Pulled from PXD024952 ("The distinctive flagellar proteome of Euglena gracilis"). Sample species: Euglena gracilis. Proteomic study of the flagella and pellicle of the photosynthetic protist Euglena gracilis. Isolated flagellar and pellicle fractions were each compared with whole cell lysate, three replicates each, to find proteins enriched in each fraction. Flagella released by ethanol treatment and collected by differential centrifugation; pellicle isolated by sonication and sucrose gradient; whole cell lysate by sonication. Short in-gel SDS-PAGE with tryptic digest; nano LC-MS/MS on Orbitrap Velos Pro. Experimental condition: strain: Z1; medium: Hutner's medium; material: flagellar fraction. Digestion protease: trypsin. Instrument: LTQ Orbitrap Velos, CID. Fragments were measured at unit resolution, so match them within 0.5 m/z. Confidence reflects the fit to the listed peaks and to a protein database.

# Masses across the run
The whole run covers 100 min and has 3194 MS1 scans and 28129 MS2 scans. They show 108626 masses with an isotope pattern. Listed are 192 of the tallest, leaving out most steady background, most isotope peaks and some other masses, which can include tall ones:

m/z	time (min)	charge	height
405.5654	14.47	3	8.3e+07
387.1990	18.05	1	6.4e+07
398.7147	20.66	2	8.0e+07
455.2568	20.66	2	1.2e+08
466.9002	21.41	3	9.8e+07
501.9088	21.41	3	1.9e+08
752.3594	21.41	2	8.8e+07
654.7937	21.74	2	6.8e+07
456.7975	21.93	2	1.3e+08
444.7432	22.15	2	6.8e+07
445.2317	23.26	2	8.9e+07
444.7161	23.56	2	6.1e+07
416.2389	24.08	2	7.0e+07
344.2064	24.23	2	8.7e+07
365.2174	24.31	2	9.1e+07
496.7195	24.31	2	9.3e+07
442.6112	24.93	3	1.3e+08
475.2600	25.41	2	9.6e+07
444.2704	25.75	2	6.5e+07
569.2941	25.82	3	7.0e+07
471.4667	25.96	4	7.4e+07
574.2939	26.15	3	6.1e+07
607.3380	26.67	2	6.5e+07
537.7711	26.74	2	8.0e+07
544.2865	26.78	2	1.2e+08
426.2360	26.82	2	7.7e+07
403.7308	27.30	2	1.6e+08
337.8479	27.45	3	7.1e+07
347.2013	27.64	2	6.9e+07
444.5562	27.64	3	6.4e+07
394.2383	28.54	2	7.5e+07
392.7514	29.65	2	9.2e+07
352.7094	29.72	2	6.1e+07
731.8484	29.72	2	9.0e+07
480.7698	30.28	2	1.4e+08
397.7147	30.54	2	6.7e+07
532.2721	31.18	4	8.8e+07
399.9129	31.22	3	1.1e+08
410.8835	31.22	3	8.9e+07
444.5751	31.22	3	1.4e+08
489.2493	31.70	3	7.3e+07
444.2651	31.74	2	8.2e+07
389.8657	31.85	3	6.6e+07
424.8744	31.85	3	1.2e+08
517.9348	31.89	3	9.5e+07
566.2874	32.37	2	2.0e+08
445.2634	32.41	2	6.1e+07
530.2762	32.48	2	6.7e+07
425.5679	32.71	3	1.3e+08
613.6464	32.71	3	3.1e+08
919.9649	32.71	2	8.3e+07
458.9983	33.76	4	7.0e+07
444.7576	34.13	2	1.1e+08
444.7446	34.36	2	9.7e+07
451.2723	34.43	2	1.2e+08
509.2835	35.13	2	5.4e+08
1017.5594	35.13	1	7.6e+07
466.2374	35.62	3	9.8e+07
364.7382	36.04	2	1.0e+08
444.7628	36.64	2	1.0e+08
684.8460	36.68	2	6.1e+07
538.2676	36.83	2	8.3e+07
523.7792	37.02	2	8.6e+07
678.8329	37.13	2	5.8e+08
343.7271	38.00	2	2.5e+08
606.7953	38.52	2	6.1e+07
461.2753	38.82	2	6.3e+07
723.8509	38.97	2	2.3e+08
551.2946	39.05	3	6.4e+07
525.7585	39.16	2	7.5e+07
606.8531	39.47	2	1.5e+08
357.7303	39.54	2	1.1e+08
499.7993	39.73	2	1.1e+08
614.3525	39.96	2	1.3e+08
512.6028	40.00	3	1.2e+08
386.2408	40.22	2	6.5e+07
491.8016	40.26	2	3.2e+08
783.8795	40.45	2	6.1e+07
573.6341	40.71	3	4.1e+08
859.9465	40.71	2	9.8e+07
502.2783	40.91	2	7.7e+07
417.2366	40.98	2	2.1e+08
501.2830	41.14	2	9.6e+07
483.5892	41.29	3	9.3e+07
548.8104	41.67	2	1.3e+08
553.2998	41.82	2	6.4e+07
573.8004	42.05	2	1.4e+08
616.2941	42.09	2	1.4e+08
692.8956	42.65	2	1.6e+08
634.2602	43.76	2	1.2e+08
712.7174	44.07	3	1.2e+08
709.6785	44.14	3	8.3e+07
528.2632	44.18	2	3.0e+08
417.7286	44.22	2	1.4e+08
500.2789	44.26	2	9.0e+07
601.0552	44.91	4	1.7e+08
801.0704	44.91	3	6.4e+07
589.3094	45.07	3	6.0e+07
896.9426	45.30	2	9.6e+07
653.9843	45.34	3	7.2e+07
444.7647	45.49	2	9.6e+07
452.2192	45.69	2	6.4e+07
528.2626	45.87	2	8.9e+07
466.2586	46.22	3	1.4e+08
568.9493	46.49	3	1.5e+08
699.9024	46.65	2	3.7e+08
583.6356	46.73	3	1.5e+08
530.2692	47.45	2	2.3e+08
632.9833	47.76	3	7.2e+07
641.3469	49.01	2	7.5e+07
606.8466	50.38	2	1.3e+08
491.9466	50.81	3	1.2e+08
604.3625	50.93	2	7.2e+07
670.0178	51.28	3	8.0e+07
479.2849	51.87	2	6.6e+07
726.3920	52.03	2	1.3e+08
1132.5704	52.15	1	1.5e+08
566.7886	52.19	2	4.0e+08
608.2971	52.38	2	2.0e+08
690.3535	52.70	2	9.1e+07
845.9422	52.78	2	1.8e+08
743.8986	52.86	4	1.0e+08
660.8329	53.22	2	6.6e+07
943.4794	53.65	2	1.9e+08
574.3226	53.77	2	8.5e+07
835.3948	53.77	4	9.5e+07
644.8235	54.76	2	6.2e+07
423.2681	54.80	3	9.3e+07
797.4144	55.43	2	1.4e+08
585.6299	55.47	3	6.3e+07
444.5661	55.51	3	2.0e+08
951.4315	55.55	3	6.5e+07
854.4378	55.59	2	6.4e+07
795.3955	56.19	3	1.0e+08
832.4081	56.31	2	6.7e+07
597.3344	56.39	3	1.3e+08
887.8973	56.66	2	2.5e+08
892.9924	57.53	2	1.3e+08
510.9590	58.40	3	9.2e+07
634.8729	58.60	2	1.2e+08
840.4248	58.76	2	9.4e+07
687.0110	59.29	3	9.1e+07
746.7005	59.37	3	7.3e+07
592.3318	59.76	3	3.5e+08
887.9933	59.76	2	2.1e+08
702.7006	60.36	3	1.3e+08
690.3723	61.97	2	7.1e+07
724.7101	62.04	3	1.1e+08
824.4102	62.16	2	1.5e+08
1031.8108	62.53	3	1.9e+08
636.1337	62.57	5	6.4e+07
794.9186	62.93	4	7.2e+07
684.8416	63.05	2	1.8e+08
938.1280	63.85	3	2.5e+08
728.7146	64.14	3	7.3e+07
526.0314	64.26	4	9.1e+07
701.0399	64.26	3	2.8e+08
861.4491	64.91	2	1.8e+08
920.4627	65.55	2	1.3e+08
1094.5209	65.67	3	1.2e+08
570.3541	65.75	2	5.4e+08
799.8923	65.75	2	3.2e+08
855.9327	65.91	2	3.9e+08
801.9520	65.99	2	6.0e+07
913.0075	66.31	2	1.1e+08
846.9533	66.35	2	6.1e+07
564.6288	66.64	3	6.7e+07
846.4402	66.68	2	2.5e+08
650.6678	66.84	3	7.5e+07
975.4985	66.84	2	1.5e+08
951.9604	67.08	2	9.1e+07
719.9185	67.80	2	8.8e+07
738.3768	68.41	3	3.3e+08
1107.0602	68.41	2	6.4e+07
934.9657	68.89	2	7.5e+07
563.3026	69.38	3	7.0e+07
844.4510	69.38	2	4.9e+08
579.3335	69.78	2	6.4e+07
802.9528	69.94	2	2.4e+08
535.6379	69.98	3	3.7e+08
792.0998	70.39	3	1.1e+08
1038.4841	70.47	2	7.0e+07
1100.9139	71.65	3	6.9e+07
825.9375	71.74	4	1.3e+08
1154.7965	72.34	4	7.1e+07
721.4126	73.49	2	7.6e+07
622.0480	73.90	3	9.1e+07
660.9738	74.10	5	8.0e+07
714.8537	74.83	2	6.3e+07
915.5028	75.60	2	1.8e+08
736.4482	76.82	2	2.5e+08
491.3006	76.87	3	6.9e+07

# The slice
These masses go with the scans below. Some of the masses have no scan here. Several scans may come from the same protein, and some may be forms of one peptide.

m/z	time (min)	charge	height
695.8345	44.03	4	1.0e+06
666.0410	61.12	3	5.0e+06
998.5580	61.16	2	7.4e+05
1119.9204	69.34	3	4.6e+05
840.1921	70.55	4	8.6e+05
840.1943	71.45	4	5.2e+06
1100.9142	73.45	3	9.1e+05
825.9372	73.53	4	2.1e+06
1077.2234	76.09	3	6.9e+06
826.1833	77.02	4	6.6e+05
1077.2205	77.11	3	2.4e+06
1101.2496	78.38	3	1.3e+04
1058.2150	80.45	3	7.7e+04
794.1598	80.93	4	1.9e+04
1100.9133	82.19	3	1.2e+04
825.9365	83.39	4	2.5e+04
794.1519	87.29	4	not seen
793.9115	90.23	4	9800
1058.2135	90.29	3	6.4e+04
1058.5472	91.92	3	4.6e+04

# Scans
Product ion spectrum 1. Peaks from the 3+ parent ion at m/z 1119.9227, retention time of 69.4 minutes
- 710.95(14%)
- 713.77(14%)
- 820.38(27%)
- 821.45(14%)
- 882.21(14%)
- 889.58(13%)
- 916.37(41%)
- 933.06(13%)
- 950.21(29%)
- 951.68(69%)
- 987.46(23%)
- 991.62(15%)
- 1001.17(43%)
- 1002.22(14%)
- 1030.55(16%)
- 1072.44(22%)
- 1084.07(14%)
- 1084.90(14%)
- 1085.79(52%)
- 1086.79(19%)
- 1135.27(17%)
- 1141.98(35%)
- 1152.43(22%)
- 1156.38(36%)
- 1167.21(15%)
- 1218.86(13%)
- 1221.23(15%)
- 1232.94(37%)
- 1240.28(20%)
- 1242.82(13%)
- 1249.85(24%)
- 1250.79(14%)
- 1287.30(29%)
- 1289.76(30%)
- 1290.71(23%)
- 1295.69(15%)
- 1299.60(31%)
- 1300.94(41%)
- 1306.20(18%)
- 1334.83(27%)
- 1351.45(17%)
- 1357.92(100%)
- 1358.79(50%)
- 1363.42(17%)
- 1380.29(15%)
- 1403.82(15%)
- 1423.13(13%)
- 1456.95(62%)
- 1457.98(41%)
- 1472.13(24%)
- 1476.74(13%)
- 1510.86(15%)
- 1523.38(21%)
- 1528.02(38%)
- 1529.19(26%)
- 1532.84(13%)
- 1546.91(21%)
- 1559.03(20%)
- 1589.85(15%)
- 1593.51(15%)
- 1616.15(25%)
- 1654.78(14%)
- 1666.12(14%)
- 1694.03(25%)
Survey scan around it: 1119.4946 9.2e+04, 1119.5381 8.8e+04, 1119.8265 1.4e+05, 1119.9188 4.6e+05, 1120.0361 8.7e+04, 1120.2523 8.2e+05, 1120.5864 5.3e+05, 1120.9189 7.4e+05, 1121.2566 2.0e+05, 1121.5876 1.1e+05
Fragment ions: 1085.79 (y11), 1300.94 (y14), 1357.92 (y15), 1456.95 (y16), 1072.44 (y22++), 1221.23 (y25++), 1249.85 (y26++), 1380.29 (y28++), 1523.38 (y30++), 1559.03 (y31++), 1030.55 (b9), 1546.91 (b14), 1694.03 (b15), 916.37 (b16++), 951.68 (b17++), 1001.17 (b18++), 889.58 (a8), 1334.83 (a12), 1528.02 (y17 or b31++), 1358.79 (y15 isotope), 1457.98 (y16 isotope)
Call: KLAD(+57.02)NC(+57.02)TGLQGFLAFHAVGGGTGSGLGALLLER
Probability correct: 0.35
Source protein: a variant or close relative of Tubulin alpha chain (TUBA, P33625, Euglena gracilis), if the peptide is right

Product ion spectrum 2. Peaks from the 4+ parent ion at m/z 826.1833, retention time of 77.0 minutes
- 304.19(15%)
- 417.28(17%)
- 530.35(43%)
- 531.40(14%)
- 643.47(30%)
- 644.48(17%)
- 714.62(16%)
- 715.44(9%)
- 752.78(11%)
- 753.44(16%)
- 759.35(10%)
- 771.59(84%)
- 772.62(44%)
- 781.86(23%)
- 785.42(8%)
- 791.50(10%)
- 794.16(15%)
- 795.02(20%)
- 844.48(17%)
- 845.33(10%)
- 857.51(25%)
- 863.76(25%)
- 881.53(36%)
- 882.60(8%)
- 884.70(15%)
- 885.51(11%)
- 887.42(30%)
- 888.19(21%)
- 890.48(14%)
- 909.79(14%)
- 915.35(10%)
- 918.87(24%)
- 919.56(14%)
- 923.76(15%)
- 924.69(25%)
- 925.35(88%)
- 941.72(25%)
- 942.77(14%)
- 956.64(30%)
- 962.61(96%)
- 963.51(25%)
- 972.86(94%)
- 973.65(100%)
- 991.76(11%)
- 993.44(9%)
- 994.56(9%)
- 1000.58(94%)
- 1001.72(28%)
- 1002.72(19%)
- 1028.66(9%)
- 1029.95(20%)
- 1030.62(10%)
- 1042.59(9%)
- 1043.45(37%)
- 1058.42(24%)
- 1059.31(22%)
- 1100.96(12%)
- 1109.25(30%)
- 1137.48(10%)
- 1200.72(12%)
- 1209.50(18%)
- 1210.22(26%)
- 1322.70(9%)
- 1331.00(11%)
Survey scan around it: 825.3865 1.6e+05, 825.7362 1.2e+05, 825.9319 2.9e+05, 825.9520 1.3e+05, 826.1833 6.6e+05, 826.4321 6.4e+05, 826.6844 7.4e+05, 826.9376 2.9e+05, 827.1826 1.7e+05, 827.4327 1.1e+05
Fragment ions: 304.19 (y2), 417.28 (y3), 530.35 (y4), 643.47 (y5), 714.62 (y6), 771.59 (y7), 884.70 (y8), 941.72 (y9), 1028.66 (y10), 1100.96 (y23++), 972.86 (b18++), 1109.25 (b22++), 962.61 (b30+++), 1000.58 (b31+++), 1043.45 (b32+++), 924.69 (y9-NH3), 785.42 (b7-H2O), 1200.72 (b25-H2O++), 923.76 (b17++ or y9-H2O), 531.40 (y4 isotope), 715.44 (y6 isotope), 772.62 (y7 isotope), 885.51 (y8 isotope), 942.77 (y9 isotope)
Call: KLADNC(+57.02)TGLQ(+0.98)GFLAFHAVGGGTGSGLGALLLER
Probability correct: 0.40
Could also be: KLADN(+0.98)C(+57.02)TGLQGFLAFHAVGGGTGSGLGALLLER, 0.15
Source protein: a variant or close relative of Tubulin alpha chain (TUBA, P33625, Euglena gracilis), if the peptide is right

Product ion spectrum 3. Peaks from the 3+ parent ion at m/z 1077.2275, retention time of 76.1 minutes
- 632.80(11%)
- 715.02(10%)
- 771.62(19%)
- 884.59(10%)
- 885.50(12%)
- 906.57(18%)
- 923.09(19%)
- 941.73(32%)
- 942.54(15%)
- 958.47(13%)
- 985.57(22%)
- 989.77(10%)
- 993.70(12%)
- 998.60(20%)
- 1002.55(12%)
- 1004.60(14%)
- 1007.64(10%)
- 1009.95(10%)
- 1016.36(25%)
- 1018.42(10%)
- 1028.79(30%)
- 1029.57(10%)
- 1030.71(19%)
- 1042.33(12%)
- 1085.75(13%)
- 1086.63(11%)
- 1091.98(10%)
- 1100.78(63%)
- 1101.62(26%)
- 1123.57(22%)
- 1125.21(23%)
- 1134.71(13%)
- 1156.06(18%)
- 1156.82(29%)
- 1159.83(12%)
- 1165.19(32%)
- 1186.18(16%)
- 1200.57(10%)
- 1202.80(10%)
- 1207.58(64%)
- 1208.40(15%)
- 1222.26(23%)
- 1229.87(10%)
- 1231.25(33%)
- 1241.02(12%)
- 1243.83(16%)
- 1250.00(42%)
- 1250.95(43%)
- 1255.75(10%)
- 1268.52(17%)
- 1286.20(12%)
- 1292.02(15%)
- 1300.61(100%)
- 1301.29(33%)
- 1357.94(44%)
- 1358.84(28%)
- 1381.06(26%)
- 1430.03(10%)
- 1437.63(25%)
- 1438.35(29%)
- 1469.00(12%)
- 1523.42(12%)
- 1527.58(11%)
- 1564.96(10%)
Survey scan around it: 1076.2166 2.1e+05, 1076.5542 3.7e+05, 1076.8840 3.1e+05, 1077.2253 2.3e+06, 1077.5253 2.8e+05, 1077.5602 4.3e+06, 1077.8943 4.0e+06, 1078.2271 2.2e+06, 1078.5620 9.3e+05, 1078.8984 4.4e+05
Fragment ions: 771.62 (y7), 941.73 (y9), 1028.79 (y10), 1085.75 (y11), 1243.83 (y13), 1357.94 (y15), 906.57 (y19++), 1100.78 (y23++), 1250.00 (y26++), 1300.61 (y27++), 1437.63 (y29++), 1523.42 (y30++), 1030.71 (b9), 885.50 (b8-NH3), 884.59 (b8-H2O or y8), 942.54 (y9 isotope), 1086.63 (y11 isotope), 1358.84 (y15 isotope)
Call: LAD(+57.02)NC(+57.02)TGLQGFLAFHAVGGGTGSGLGALLLER
Probability correct: 0.35
Source protein: a variant or close relative of Tubulin alpha chain (TUBA, P33625, Euglena gracilis), if the peptide is right

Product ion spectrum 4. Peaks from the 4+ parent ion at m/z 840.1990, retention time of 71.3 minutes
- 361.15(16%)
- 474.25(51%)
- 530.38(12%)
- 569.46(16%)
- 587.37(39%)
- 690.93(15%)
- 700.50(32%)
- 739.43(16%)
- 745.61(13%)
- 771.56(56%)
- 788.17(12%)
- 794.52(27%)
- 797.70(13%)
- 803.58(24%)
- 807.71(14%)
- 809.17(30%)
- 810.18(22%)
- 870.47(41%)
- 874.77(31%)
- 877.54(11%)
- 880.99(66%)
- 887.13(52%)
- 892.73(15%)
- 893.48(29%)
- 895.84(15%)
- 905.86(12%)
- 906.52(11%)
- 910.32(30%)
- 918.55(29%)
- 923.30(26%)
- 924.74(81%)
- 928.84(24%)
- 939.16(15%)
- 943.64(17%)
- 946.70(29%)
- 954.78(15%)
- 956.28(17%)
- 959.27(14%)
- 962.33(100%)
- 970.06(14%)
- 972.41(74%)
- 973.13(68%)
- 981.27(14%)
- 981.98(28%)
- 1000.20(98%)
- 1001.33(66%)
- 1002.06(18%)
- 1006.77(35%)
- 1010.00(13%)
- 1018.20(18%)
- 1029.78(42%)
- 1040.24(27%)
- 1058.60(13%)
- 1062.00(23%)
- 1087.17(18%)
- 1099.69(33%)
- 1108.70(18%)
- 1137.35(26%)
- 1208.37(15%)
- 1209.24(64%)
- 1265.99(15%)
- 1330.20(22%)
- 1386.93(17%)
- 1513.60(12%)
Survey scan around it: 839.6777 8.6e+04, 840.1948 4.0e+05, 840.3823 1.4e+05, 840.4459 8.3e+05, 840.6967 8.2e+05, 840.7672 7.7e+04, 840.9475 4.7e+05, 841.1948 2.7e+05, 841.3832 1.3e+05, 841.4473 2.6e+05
Fragment ions: 361.15 (y2), 474.25 (y3), 587.37 (y4), 700.50 (y5), 771.56 (y6), 803.58 (b7), 745.61 (b14++), 923.30 (b17++), 972.41 (b18++), 1029.78 (b20++), 1108.70 (b22++), 1137.35 (b23++), 1209.24 (b25++), 1265.99 (b26++), 924.74 (b29+++), 962.33 (b30+++), 1000.20 (b31+++), 1062.00 (b32+++), 1018.20 (y21-H2O++), 1099.69 (b22-H2O++), 887.13 (b28+++ or b16++)
Call: KLADNC(+57.02)TGLQGFLAFHAVGGGTGSGLGALLLE(+57.02)R
Probability correct: 0.75
Source protein: a variant or close relative of Tubulin alpha chain (TUBA, P33625, Euglena gracilis), if the peptide is right

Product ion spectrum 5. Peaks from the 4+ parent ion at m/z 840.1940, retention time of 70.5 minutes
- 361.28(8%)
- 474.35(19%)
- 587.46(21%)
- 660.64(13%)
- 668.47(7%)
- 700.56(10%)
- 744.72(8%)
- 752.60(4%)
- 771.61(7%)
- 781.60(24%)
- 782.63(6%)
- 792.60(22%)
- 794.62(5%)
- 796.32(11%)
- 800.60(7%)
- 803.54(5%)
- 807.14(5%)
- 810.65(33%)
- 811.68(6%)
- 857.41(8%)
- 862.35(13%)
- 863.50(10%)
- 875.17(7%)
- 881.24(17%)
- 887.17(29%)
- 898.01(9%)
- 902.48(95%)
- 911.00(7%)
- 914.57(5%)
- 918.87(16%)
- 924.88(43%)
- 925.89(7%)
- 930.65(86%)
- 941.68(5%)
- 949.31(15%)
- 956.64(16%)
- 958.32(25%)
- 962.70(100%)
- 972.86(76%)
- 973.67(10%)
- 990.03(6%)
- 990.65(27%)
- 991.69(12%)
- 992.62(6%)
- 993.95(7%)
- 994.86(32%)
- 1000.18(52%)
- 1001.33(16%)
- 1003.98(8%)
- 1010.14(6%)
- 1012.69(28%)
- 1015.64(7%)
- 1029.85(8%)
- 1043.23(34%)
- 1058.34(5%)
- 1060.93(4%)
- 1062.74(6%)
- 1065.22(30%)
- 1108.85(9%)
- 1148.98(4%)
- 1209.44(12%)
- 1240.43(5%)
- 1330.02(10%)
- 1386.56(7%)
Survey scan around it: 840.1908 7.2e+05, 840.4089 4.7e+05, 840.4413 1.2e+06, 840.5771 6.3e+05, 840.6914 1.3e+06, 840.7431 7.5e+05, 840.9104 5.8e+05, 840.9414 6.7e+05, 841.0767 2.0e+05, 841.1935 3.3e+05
Fragment ions: 361.28 (y2), 474.35 (y3), 587.46 (y4), 700.56 (y5), 771.61 (y6), 941.68 (y8), 803.54 (b7), 972.86 (b18++), 1029.85 (b20++), 1058.34 (b21++), 1108.85 (b22++), 1209.44 (b25++), 1330.02 (b28++), 924.88 (b29+++), 1000.18 (b31+++), 887.17 (b28+++ or b16++)
Call: KLADNC(+57.02)TGLQGFLAFHAVGGGTGSGLGALLLE(+57.02)R
Probability correct: 0.70
Source protein: a variant or close relative of Tubulin alpha chain (TUBA, P33625, Euglena gracilis), if the peptide is right

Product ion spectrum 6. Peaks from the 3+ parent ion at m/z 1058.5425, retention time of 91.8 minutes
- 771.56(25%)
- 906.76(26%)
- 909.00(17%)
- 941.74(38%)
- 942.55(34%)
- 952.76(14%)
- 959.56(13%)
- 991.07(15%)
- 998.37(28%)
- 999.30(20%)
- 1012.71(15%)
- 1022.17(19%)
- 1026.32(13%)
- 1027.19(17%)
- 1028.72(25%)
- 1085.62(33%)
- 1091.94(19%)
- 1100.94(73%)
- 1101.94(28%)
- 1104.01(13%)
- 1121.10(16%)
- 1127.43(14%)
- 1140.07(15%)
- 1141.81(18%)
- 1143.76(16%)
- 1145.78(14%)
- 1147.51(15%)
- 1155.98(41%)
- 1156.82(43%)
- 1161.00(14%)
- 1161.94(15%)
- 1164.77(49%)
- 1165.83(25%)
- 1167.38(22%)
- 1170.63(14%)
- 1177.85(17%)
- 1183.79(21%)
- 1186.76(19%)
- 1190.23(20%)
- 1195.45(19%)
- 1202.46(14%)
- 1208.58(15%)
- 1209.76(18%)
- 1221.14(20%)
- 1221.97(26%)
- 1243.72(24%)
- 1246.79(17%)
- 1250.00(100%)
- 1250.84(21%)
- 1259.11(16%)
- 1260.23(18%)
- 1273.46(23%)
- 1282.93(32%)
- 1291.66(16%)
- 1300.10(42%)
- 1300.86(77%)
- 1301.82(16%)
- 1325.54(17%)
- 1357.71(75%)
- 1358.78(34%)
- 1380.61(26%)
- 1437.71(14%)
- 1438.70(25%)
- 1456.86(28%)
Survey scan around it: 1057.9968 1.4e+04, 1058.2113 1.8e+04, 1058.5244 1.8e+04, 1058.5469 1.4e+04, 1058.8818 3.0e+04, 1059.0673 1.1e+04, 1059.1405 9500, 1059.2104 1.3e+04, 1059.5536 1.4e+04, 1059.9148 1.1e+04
Fragment ions: 771.56 (y7), 941.74 (y9), 1028.72 (y10), 1085.62 (y11), 1186.76 (y12), 1243.72 (y13), 1300.86 (y14), 1357.71 (y15), 1456.86 (y16), 906.76 (y19++), 1100.94 (y23++), 1164.77 (y24++), 1221.14 (y25++), 1250.00 (y26++), 1300.10 (y27++), 1380.61 (y28++), 1437.71 (y29++), 1291.66 (b12), 909.00 (b17++), 1145.78 (b24++), 1202.46 (b25++), 1301.82 (y14 isotope), 1358.78 (y15 isotope)
Call: LADN(+0.98)C(+57.02)TGLQGFLAFHAVGGGTGSGLGALLLER
Probability correct: 0.85
Could also be: LADNC(+57.02)TGLQ(+0.98)GFLAFHAVGGGTGSGLGALLLER, 0.05
Source protein: a variant or close relative of Tubulin alpha chain (TUBA, P33625, Euglena gracilis)

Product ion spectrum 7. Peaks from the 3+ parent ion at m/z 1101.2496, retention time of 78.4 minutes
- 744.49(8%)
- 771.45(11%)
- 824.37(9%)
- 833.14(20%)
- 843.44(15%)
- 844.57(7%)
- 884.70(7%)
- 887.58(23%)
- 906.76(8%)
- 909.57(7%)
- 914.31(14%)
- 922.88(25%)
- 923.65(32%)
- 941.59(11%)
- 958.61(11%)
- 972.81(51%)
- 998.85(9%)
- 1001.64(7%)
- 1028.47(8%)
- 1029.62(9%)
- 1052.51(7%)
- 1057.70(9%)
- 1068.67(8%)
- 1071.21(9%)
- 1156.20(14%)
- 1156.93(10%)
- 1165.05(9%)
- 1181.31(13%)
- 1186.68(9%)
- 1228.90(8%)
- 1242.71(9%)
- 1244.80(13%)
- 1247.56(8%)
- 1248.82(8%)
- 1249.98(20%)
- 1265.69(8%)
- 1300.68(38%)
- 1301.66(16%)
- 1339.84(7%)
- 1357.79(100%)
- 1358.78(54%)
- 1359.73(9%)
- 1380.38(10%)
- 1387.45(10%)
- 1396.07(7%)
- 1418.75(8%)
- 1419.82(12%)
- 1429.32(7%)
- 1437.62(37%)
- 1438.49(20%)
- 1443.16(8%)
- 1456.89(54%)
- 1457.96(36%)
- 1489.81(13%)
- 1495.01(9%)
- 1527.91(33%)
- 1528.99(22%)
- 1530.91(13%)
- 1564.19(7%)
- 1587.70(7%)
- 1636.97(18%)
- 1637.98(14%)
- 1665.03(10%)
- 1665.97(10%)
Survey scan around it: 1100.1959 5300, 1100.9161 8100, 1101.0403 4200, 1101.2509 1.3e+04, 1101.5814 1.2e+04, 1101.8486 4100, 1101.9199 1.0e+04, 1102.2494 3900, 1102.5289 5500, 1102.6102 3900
Fragment ions: 771.45 (y7), 884.70 (y8), 941.59 (y9), 1186.68 (y12), 1357.79 (y15), 1456.89 (y16), 1527.91 (y17), 1665.03 (y18), 833.14 (y18++), 906.76 (y19++), 998.85 (y21++), 1165.05 (y24++), 1249.98 (y26++), 1380.38 (y28++), 1437.62 (y29++), 958.61 (y29+++), 1495.01 (y30++), 1418.75 (b13), 1489.81 (b14), 1636.97 (b15), 887.58 (b16++), 922.88 (b17++), 972.81 (b18++), 1029.62 (b20++), 1265.69 (b26++), 1564.19 (b32++), 1068.67 (y11-NH3), 1339.84 (y15-H2O), 843.44 (b8-NH3), 1300.68 (y14 or y27++), 844.57 (b8-NH3 isotope), 1358.78 (y15 isotope), 1457.96 (y16 isotope), 1528.99 (y17 isotope), 1637.98 (b15 isotope), 1665.97 (y18 isotope)
Call: KLADNC(+57.02)TGLQGFLAFHAVGGGTGSGLGALLLER with an M+1 precursor
Probability correct: 0.55
Source protein: a variant or close relative of Tubulin alpha chain (TUBA, P33625, Euglena gracilis), if the peptide is right

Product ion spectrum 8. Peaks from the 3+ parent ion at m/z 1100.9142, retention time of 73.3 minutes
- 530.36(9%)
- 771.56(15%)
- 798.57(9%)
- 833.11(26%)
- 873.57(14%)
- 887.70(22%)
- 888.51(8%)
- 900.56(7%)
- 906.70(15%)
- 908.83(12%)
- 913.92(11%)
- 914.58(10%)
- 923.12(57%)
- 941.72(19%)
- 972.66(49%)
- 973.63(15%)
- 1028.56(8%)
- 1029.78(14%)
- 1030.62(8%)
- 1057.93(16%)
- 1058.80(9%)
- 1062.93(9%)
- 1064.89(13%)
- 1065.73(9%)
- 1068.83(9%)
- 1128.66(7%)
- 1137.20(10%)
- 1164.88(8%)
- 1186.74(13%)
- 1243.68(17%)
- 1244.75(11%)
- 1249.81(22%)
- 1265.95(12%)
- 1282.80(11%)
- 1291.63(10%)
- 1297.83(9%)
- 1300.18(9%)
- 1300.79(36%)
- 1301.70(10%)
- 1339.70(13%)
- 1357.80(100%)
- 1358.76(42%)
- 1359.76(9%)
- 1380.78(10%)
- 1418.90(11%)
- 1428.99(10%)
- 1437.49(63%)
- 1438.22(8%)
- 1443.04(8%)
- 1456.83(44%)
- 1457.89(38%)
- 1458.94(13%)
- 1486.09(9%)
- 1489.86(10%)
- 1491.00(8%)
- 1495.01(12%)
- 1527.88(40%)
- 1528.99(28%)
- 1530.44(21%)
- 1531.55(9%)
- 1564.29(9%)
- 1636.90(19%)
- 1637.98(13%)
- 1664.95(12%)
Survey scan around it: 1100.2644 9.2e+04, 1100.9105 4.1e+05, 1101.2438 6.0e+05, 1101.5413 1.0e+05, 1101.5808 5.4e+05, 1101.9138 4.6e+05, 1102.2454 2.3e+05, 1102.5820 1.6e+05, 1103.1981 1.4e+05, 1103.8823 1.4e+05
Relative to scan 6, the neutral mass is about 127.12 Da heavier. The peaks in common include that scan's y14, y15, y16, y19++, y24++, y26++, y27++ and y29++. Shifted by that mass, divided by the ion's charge: that scan's b12 to 1418.90 (b13 here), b17++ to 972.66 (b18++ here), b25++ to 1265.95 (b26++ here).
Fragment ions: 530.36 (y4), 771.56 (y7), 941.72 (y9), 1028.56 (y10), 1186.74 (y12), 1243.68 (y13), 1300.79 (y14), 1357.80 (y15), 1456.83 (y16), 1527.88 (y17), 1664.95 (y18), 833.11 (y18++), 906.70 (y19++), 1164.88 (y24++), 1249.81 (y26++), 1300.18 (y27++), 1437.49 (y29++), 1495.01 (y30++), 1530.44 (y31++), 1418.90 (b13), 1489.86 (b14), 1636.90 (b15), 887.70 (b16++), 923.12 (b17++), 972.66 (b18++), 1029.78 (b20++), 1137.20 (b23++), 1265.95 (b26++), 1443.04 (b30++), 1282.80 (y14-H2O), 1244.75 (y13 isotope), 1301.70 (y14 isotope), 1358.76 (y15 isotope), 1457.89 (y16 isotope), 1491.00 (b14 isotope), 1528.99 (y17 isotope), 1637.98 (b15 isotope)
Call: KLADNC(+57.02)TGLQGFLAFHAVGGGTGSGLGALLLER
Probability correct: 0.99
Source protein: a variant or close relative of Tubulin alpha chain (TUBA, P33625, Euglena gracilis)

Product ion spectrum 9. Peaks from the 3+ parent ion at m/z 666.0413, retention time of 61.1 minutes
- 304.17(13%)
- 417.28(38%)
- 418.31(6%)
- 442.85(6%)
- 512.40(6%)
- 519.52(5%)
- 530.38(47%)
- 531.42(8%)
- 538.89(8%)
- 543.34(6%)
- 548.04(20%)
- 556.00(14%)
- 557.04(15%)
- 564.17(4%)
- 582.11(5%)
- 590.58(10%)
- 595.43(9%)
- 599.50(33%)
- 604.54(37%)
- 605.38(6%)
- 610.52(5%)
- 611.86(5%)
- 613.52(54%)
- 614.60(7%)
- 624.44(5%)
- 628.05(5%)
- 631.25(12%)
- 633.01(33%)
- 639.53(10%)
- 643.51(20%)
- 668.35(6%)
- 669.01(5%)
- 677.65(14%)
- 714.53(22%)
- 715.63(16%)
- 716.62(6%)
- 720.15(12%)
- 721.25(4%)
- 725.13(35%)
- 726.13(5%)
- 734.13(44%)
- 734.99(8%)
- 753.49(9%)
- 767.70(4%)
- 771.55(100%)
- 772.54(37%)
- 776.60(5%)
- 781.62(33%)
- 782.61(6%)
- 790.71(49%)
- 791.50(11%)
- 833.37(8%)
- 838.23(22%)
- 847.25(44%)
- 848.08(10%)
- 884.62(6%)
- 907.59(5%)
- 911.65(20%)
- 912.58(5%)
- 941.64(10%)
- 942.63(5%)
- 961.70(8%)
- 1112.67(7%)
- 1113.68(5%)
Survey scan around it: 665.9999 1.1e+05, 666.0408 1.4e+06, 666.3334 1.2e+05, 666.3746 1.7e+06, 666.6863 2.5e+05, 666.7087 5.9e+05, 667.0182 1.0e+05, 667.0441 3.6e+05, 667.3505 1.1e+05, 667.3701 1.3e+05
Compared with scan 8, this peptide measures about 1304.62 Da lighter. The peaks in common include scan 8's y4, y7 and y9. Shifted by that mass, divided by the ion's charge: that scan's b26++ to 613.52 (b14++ here), b30++ to 790.71 (b18++ here).
Fragment ions: 304.17 (y2), 417.28 (y3), 530.38 (y4), 643.51 (y5), 714.53 (y6), 771.55 (y7), 884.62 (y8), 442.85 (y8++), 941.64 (y9), 543.34 (y11++), 556.00 (y18+++), 639.53 (b6), 753.49 (b8), 1112.67 (b13), 557.04 (b13++), 613.52 (b14++), 677.65 (b16++), 734.13 (b17++), 790.71 (b18++), 847.25 (b19++), 720.15 (y16-H2O++), 548.04 (b13-H2O++), 604.54 (b14-H2O++), 633.01 (b15-H2O++), 725.13 (b17-H2O++), 781.62 (b18-H2O++), 838.23 (b19-H2O++), 911.65 (b20++ or b10), 418.31 (y3 isotope), 531.42 (y4 isotope), 772.54 (y7 isotope), 942.63 (y9 isotope), 1113.68 (b13 isotope)
Call: LAFHAVGGGTGSGLGALLLER
Probability correct: 0.99
Source protein: a variant or close relative of Tubulin alpha chain (TUBA, P33625, Euglena gracilis)

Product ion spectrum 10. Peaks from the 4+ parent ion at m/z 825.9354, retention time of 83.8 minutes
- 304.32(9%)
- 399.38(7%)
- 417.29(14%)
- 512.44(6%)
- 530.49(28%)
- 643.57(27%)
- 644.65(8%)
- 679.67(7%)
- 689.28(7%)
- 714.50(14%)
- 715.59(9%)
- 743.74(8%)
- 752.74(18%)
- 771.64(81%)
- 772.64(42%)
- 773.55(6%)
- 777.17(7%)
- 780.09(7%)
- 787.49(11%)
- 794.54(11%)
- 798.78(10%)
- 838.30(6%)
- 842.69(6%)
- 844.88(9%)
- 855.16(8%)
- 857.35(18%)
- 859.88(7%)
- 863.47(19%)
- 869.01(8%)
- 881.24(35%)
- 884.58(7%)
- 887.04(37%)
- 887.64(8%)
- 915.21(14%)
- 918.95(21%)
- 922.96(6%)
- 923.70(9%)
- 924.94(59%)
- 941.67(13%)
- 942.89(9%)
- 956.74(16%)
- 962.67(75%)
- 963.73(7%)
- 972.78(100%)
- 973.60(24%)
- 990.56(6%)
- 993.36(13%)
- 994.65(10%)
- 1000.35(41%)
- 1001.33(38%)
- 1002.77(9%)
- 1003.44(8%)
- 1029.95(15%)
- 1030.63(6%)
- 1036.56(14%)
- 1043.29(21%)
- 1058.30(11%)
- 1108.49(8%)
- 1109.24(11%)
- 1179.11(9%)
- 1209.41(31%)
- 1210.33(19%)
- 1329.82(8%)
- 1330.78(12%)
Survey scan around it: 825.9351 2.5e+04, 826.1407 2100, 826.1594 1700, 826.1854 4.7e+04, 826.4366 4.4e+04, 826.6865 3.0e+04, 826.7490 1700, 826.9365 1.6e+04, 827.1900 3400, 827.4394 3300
Same neutral mass as scan 8, in a different charge state, but 10 min later. Recurring here: scan 8's b16++, b17++, b18++, b20++, y4, y7 and y9.
Fragment ions: 304.32 (y2), 417.29 (y3), 530.49 (y4), 643.57 (y5), 714.50 (y6), 771.64 (y7), 884.58 (y8), 941.67 (y9), 679.67 (y15++), 777.17 (y24+++), 887.64 (b16++), 922.96 (b17++), 972.78 (b18++), 1029.95 (b20++), 1058.30 (b21++), 1209.41 (b25++), 863.47 (b27+++), 1329.82 (b28++), 924.94 (b29+++), 1000.35 (b31+++), 1043.29 (b32+++), 399.38 (y3-H2O), 512.44 (y4-H2O), 644.65 (y5 isotope), 772.64 (y7 isotope)
Call: KLADNC(+57.02)TGLQGFLAFHAVGGGTGSGLGALLLER
Probability correct: 0.99
Source protein: a variant or close relative of Tubulin alpha chain (TUBA, P33625, Euglena gracilis)

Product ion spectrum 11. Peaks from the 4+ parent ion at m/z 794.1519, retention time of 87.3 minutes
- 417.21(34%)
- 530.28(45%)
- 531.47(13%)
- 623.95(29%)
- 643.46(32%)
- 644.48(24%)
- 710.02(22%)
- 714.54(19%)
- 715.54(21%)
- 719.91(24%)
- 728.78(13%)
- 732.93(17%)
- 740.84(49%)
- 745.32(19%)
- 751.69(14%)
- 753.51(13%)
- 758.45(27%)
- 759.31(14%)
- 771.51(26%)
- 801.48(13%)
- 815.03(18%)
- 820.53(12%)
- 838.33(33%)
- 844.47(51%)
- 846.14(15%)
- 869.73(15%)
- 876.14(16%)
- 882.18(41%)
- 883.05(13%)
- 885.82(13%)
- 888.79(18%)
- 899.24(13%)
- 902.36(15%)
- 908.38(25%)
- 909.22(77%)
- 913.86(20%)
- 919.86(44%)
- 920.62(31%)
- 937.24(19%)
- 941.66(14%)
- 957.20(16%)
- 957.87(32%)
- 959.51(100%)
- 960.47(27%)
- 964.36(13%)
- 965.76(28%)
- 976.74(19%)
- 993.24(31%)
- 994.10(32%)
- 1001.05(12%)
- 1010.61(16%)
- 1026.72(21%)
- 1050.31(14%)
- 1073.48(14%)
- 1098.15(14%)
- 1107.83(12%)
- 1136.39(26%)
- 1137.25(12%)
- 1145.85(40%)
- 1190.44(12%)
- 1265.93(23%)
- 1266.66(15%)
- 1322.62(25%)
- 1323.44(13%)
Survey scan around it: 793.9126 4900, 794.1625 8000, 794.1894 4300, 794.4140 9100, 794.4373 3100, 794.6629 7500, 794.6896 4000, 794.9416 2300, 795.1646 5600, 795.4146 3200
Same neutral mass as scan 6, in a different charge state, but 5 min earlier. The peaks in common include scan 6's b17++, b24++, y7 and y9.
Fragment ions: 417.21 (y3), 530.28 (y4), 643.46 (y5), 714.54 (y6), 771.51 (y7), 941.66 (y9), 909.22 (b17++), 1073.48 (b22++), 1145.85 (b24++), 1322.62 (b28++), 753.51 (y7-H2O), 1010.61 (y10-H2O), 531.47 (y4 isotope)
Call: LADN(+0.98)C(+57.02)TGLQGFLAFHAVGGGTGSGLGALLLER
Probability correct: 0.70
Could also be: LADNC(+57.02)TGLQ(+0.98)GFLAFHAVGGGTGSGLGALLLER, 0.15
Source protein: a variant or close relative of Tubulin alpha chain (TUBA, P33625, Euglena gracilis), if the peptide is right

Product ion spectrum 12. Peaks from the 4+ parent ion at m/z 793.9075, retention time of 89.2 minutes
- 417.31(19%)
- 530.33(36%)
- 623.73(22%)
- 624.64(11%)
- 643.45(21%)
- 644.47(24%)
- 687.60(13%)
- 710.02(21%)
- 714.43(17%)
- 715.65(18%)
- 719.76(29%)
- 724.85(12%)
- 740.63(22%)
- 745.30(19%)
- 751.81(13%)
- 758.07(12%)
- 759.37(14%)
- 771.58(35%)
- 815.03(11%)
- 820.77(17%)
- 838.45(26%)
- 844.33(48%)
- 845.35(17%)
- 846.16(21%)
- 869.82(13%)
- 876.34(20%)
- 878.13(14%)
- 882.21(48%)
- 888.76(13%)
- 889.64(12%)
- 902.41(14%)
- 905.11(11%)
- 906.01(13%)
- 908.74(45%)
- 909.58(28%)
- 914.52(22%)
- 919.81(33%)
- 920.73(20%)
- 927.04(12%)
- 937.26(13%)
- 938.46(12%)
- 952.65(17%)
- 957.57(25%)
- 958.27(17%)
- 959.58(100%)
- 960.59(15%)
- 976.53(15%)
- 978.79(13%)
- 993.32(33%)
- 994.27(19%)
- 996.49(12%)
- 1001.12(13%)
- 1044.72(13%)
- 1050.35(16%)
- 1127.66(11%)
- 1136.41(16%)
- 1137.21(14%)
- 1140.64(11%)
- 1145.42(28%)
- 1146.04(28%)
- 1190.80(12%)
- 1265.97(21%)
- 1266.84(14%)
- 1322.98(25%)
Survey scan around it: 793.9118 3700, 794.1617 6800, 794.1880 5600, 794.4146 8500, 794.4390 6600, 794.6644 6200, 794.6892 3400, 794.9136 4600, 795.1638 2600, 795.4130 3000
Relative to scan 6, this peptide measures about 1.00 Da lighter. The peaks in common include that scan's b17++, b24++ and y7.
Fragment ions: 417.31 (y3), 530.33 (y4), 643.45 (y5), 714.43 (y6), 771.58 (y7), 908.74 (b17++), 937.26 (b18++), 1044.72 (b21++), 1145.42 (b24++), 1265.97 (b27++)
Call: LADNC(+57.02)TGLQGFLAFHAVGGGTGSGLGALLLER
Probability correct: 0.90
Source protein: a variant or close relative of Tubulin alpha chain (TUBA, P33625, Euglena gracilis)

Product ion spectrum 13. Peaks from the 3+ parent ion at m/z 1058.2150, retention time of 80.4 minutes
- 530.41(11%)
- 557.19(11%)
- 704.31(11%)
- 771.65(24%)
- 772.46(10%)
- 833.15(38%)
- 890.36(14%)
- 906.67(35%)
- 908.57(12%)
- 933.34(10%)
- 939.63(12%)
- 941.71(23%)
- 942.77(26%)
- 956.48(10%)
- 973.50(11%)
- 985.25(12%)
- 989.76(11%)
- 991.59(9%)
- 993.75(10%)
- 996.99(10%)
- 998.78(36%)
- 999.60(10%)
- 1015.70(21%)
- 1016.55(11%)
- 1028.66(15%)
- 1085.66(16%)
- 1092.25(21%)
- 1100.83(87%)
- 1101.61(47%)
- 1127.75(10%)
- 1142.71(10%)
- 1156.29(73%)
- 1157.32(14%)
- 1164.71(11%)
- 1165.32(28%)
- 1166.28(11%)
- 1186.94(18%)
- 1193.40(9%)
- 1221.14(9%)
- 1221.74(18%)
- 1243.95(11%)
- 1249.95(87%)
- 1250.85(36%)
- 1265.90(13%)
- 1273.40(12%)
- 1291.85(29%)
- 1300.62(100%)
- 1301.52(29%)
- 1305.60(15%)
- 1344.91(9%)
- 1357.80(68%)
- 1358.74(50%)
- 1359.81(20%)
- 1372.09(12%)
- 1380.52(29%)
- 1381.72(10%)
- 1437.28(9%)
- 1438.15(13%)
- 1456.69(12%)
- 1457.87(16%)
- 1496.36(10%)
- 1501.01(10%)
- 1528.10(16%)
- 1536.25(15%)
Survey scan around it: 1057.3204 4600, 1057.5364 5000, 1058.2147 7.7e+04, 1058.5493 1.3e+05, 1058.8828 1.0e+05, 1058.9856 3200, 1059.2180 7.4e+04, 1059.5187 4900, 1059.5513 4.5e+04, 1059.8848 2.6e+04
Same neutral mass as scan 12, in a different charge state, but 9 min earlier. The peaks in common include that scan's b17++, b27++, y4 and y7.
Fragment ions: 530.41 (y4), 771.65 (y7), 941.71 (y9), 1028.66 (y10), 1085.66 (y11), 1186.94 (y12), 1243.95 (y13), 1357.80 (y15), 1528.10 (y17), 833.15 (y18++), 906.67 (y19++), 998.78 (y21++), 1100.83 (y23++), 1164.71 (y24++), 1249.95 (y26++), 1380.52 (y28++), 1437.28 (y29++), 973.50 (b9), 908.57 (b17++), 1265.90 (b27++), 985.25 (b20-H2O++), 956.48 (b9-NH3 or b19-H2O++), 1300.62 (y27++ or y14), 772.46 (y7 isotope), 1358.74 (y15 isotope)
Call: LADNC(+57.02)TGLQGFLAFHAVGGGTGSGLGALLLER
Probability correct: 0.99
Source protein: a variant or close relative of Tubulin alpha chain (TUBA, P33625, Euglena gracilis)

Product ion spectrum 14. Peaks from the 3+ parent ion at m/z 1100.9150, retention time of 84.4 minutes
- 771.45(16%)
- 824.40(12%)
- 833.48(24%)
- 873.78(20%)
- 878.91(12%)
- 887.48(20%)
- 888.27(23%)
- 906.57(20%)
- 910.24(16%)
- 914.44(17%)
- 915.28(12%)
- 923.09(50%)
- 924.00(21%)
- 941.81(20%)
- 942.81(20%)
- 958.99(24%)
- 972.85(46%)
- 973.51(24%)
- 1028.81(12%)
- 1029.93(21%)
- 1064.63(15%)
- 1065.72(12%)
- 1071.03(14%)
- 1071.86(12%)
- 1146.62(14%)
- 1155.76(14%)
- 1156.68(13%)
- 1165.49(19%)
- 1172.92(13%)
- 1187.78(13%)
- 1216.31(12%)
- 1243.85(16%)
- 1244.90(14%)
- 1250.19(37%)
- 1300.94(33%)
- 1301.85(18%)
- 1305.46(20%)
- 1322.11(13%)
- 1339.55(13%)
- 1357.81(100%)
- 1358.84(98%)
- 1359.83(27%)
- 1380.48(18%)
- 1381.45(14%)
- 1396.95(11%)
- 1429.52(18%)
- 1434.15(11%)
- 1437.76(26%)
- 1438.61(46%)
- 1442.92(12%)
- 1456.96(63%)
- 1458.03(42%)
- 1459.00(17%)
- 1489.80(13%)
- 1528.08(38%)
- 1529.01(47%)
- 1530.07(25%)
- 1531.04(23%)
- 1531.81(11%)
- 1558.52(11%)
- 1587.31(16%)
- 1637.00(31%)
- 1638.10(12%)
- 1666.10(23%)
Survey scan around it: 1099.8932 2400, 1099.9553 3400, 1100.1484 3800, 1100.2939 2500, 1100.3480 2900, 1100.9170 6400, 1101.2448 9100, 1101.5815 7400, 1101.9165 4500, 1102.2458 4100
Same precursor as scan 8, but 11 min later. Recurring here: that scan's y9, y10, y13, y14, y15, y16, y17 and y19++.
Fragment ions: 941.81 (y9), 1028.81 (y10), 1243.85 (y13), 1300.94 (y14), 1357.81 (y15), 1456.96 (y16), 1528.08 (y17), 906.57 (y19++), 1380.48 (y28++), 958.99 (y29+++), 1587.31 (y32++), 973.51 (b9), 1489.80 (b14), 1637.00 (b15), 923.09 (b17++), 972.85 (b18++), 1029.93 (b20++), 1442.92 (b30++), 1244.90 (y13 isotope), 1301.85 (y14 isotope), 1358.84 (y15 isotope), 1458.03 (y16 isotope), 1638.10 (b15 isotope)
Call: KLADNC(+57.02)TGLQGFLAFHAVGGGTGSGLGALLLER
Probability correct: 0.99
Source protein: a variant or close relative of Tubulin alpha chain (TUBA, P33625, Euglena gracilis)

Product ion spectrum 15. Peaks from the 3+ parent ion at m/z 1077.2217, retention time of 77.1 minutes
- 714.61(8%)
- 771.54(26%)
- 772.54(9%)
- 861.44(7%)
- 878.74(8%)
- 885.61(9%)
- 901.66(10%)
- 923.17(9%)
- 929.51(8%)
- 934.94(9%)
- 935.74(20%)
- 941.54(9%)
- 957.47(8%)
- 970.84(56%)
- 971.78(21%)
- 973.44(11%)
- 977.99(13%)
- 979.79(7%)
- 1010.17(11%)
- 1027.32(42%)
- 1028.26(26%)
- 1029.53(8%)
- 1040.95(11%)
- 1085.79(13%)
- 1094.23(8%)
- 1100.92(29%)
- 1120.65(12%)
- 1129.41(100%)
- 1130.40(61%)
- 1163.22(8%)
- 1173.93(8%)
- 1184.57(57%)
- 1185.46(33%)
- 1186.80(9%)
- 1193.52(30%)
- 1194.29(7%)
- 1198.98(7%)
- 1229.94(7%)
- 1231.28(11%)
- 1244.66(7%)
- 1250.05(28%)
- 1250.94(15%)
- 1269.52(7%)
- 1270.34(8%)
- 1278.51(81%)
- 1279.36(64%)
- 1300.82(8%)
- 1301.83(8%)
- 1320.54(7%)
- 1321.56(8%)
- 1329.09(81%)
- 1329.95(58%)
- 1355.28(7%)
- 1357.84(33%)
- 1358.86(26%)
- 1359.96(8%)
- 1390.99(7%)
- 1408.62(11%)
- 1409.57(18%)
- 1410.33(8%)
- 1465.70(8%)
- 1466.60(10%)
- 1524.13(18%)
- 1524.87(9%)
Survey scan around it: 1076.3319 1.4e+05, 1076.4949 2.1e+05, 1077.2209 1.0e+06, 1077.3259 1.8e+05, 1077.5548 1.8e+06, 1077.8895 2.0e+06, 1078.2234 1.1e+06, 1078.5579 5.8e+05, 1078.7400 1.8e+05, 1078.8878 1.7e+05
Against scan 13, the neutral mass is about 57.02 Da heavier. The peaks in common include that scan's b9, y7, y9, y11, y12 and y15. Shifted by that mass, divided by the ion's charge: scan 13's y13 to 1300.82 (y14 here), y18++ to 861.44, y19++ to 934.94, y21++ to 1027.32, y23++ to 1129.41.
Fragment ions: 714.61 (y6), 771.54 (y7), 941.54 (y9), 1085.79 (y11), 1186.80 (y12), 1300.82 (y14), 1357.84 (y15), 861.44 (y18++), 934.94 (y19++), 970.84 (y20++), 1027.32 (y21++), 1100.92 (y22++), 1129.41 (y23++), 1193.52 (y24++), 1278.51 (y26++), 1329.09 (y27++), 1408.62 (y28++), 1465.70 (y29++), 973.44 (b9), 1173.93 (b24++), 1250.05 (y25++ or b26-H2O++), 772.54 (y7 isotope), 1301.83 (y14 isotope), 1358.86 (y15 isotope)
Call: LADNC(+57.02)TGLQGFLAFH(+57.02)AVGGGTGSGLGALLLER
Probability correct: 0.70
Source protein: a variant or close relative of Tubulin alpha chain (TUBA, P33625, Euglena gracilis), if the peptide is right

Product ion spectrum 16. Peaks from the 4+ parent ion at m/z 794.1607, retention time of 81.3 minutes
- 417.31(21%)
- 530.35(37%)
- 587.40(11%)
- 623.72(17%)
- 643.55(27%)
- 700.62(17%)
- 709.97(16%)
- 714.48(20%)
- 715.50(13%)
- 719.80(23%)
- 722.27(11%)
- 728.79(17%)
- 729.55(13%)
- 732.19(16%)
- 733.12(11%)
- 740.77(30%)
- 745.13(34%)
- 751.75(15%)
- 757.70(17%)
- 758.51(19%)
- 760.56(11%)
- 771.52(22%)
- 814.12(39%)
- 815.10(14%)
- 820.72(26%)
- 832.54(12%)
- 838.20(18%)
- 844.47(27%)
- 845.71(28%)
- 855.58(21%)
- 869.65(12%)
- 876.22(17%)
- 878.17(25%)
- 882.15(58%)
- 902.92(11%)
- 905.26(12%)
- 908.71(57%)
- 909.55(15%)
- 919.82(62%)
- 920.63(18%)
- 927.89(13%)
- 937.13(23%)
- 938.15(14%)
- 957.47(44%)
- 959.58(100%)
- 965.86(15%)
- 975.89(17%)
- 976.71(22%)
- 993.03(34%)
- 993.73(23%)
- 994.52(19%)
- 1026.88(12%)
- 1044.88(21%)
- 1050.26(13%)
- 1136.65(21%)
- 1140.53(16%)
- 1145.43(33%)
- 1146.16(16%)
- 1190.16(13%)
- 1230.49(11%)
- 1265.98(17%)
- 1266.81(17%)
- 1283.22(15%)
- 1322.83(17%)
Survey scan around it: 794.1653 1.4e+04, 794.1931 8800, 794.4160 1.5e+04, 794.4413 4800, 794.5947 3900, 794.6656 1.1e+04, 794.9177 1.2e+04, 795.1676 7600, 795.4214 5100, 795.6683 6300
The same neutral mass as scan 6, at another charge, but 10 min earlier. The peaks in common include scan 6's b17++, b24++ and y7.
Fragment ions: 417.31 (y3), 530.35 (y4), 643.55 (y5), 714.48 (y6), 771.52 (y7), 908.71 (b17++), 965.86 (b19++), 1145.43 (b24++), 1230.49 (b26++), 1322.83 (b28++)
Call: LADN(+0.98)C(+57.02)TGLQGFLAFHAVGGGTGSGLGALLLER
Probability correct: 0.60
Could also be: LADNC(+57.02)TGLQ(+0.98)GFLAFHAVGGGTGSGLGALLLER, 0.30
Source protein: a variant or close relative of Tubulin alpha chain (TUBA, P33625, Euglena gracilis)

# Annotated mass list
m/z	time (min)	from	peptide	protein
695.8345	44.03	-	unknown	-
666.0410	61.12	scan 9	LAFHAVGGGTGSGLGALLLER	a variant or close relative of TUBA
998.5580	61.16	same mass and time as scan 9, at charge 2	LAFHAVGGGTGSGLGALLLER	a variant or close relative of TUBA
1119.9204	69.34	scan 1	KLAD(+57.02)NC(+57.02)TGLQGFLAFHAVGGGTGSGLGALLLER (only a guess)	a variant or close relative of TUBA, if the peptide is right
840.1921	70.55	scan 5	KLADNC(+57.02)TGLQGFLAFHAVGGGTGSGLGALLLE(+57.02)R (uncertain)	a variant or close relative of TUBA, if the peptide is right
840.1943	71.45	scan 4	KLADNC(+57.02)TGLQGFLAFHAVGGGTGSGLGALLLE(+57.02)R (uncertain)	a variant or close relative of TUBA, if the peptide is right
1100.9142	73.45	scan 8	KLADNC(+57.02)TGLQGFLAFHAVGGGTGSGLGALLLER	a variant or close relative of TUBA
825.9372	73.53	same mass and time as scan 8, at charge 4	KLADNC(+57.02)TGLQGFLAFHAVGGGTGSGLGALLLER	a variant or close relative of TUBA
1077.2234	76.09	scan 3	LAD(+57.02)NC(+57.02)TGLQGFLAFHAVGGGTGSGLGALLLER (only a guess)	a variant or close relative of TUBA, if the peptide is right
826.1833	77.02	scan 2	KLADNC(+57.02)TGLQ(+0.98)GFLAFHAVGGGTGSGLGALLLER (only a guess)	a variant or close relative of TUBA, if the peptide is right
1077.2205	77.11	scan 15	LADNC(+57.02)TGLQGFLAFH(+57.02)AVGGGTGSGLGALLLER (uncertain)	a variant or close relative of TUBA, if the peptide is right
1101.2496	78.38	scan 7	KLADNC(+57.02)TGLQGFLAFHAVGGGTGSGLGALLLER with an M+1 precursor (uncertain)	a variant or close relative of TUBA, if the peptide is right
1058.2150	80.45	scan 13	LADNC(+57.02)TGLQGFLAFHAVGGGTGSGLGALLLER	a variant or close relative of TUBA
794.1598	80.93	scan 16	LADN(+0.98)C(+57.02)TGLQGFLAFHAVGGGTGSGLGALLLER (site uncertain)	a variant or close relative of TUBA
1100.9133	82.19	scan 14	KLADNC(+57.02)TGLQGFLAFHAVGGGTGSGLGALLLER	a variant or close relative of TUBA
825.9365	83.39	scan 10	KLADNC(+57.02)TGLQGFLAFHAVGGGTGSGLGALLLER	a variant or close relative of TUBA
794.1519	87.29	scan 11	LADN(+0.98)C(+57.02)TGLQGFLAFHAVGGGTGSGLGALLLER (uncertain)	a variant or close relative of TUBA, if the peptide is right
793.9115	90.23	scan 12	LADNC(+57.02)TGLQGFLAFHAVGGGTGSGLGALLLER	a variant or close relative of TUBA
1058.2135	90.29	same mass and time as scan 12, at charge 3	LADNC(+57.02)TGLQGFLAFHAVGGGTGSGLGALLLER	a variant or close relative of TUBA
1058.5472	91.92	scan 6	LADN(+0.98)C(+57.02)TGLQGFLAFHAVGGGTGSGLGALLLER (site uncertain)	a variant or close relative of TUBA

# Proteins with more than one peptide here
- Scans 6, 8, 9, 10, 12, 13, 14 and 16: 3 peptides of Tubulin alpha chain (TUBA, P33625, Euglena gracilis) or of its close relatives. Scans 1, 2, 3, 4, 5, 7, 11 and 15 may belong here too.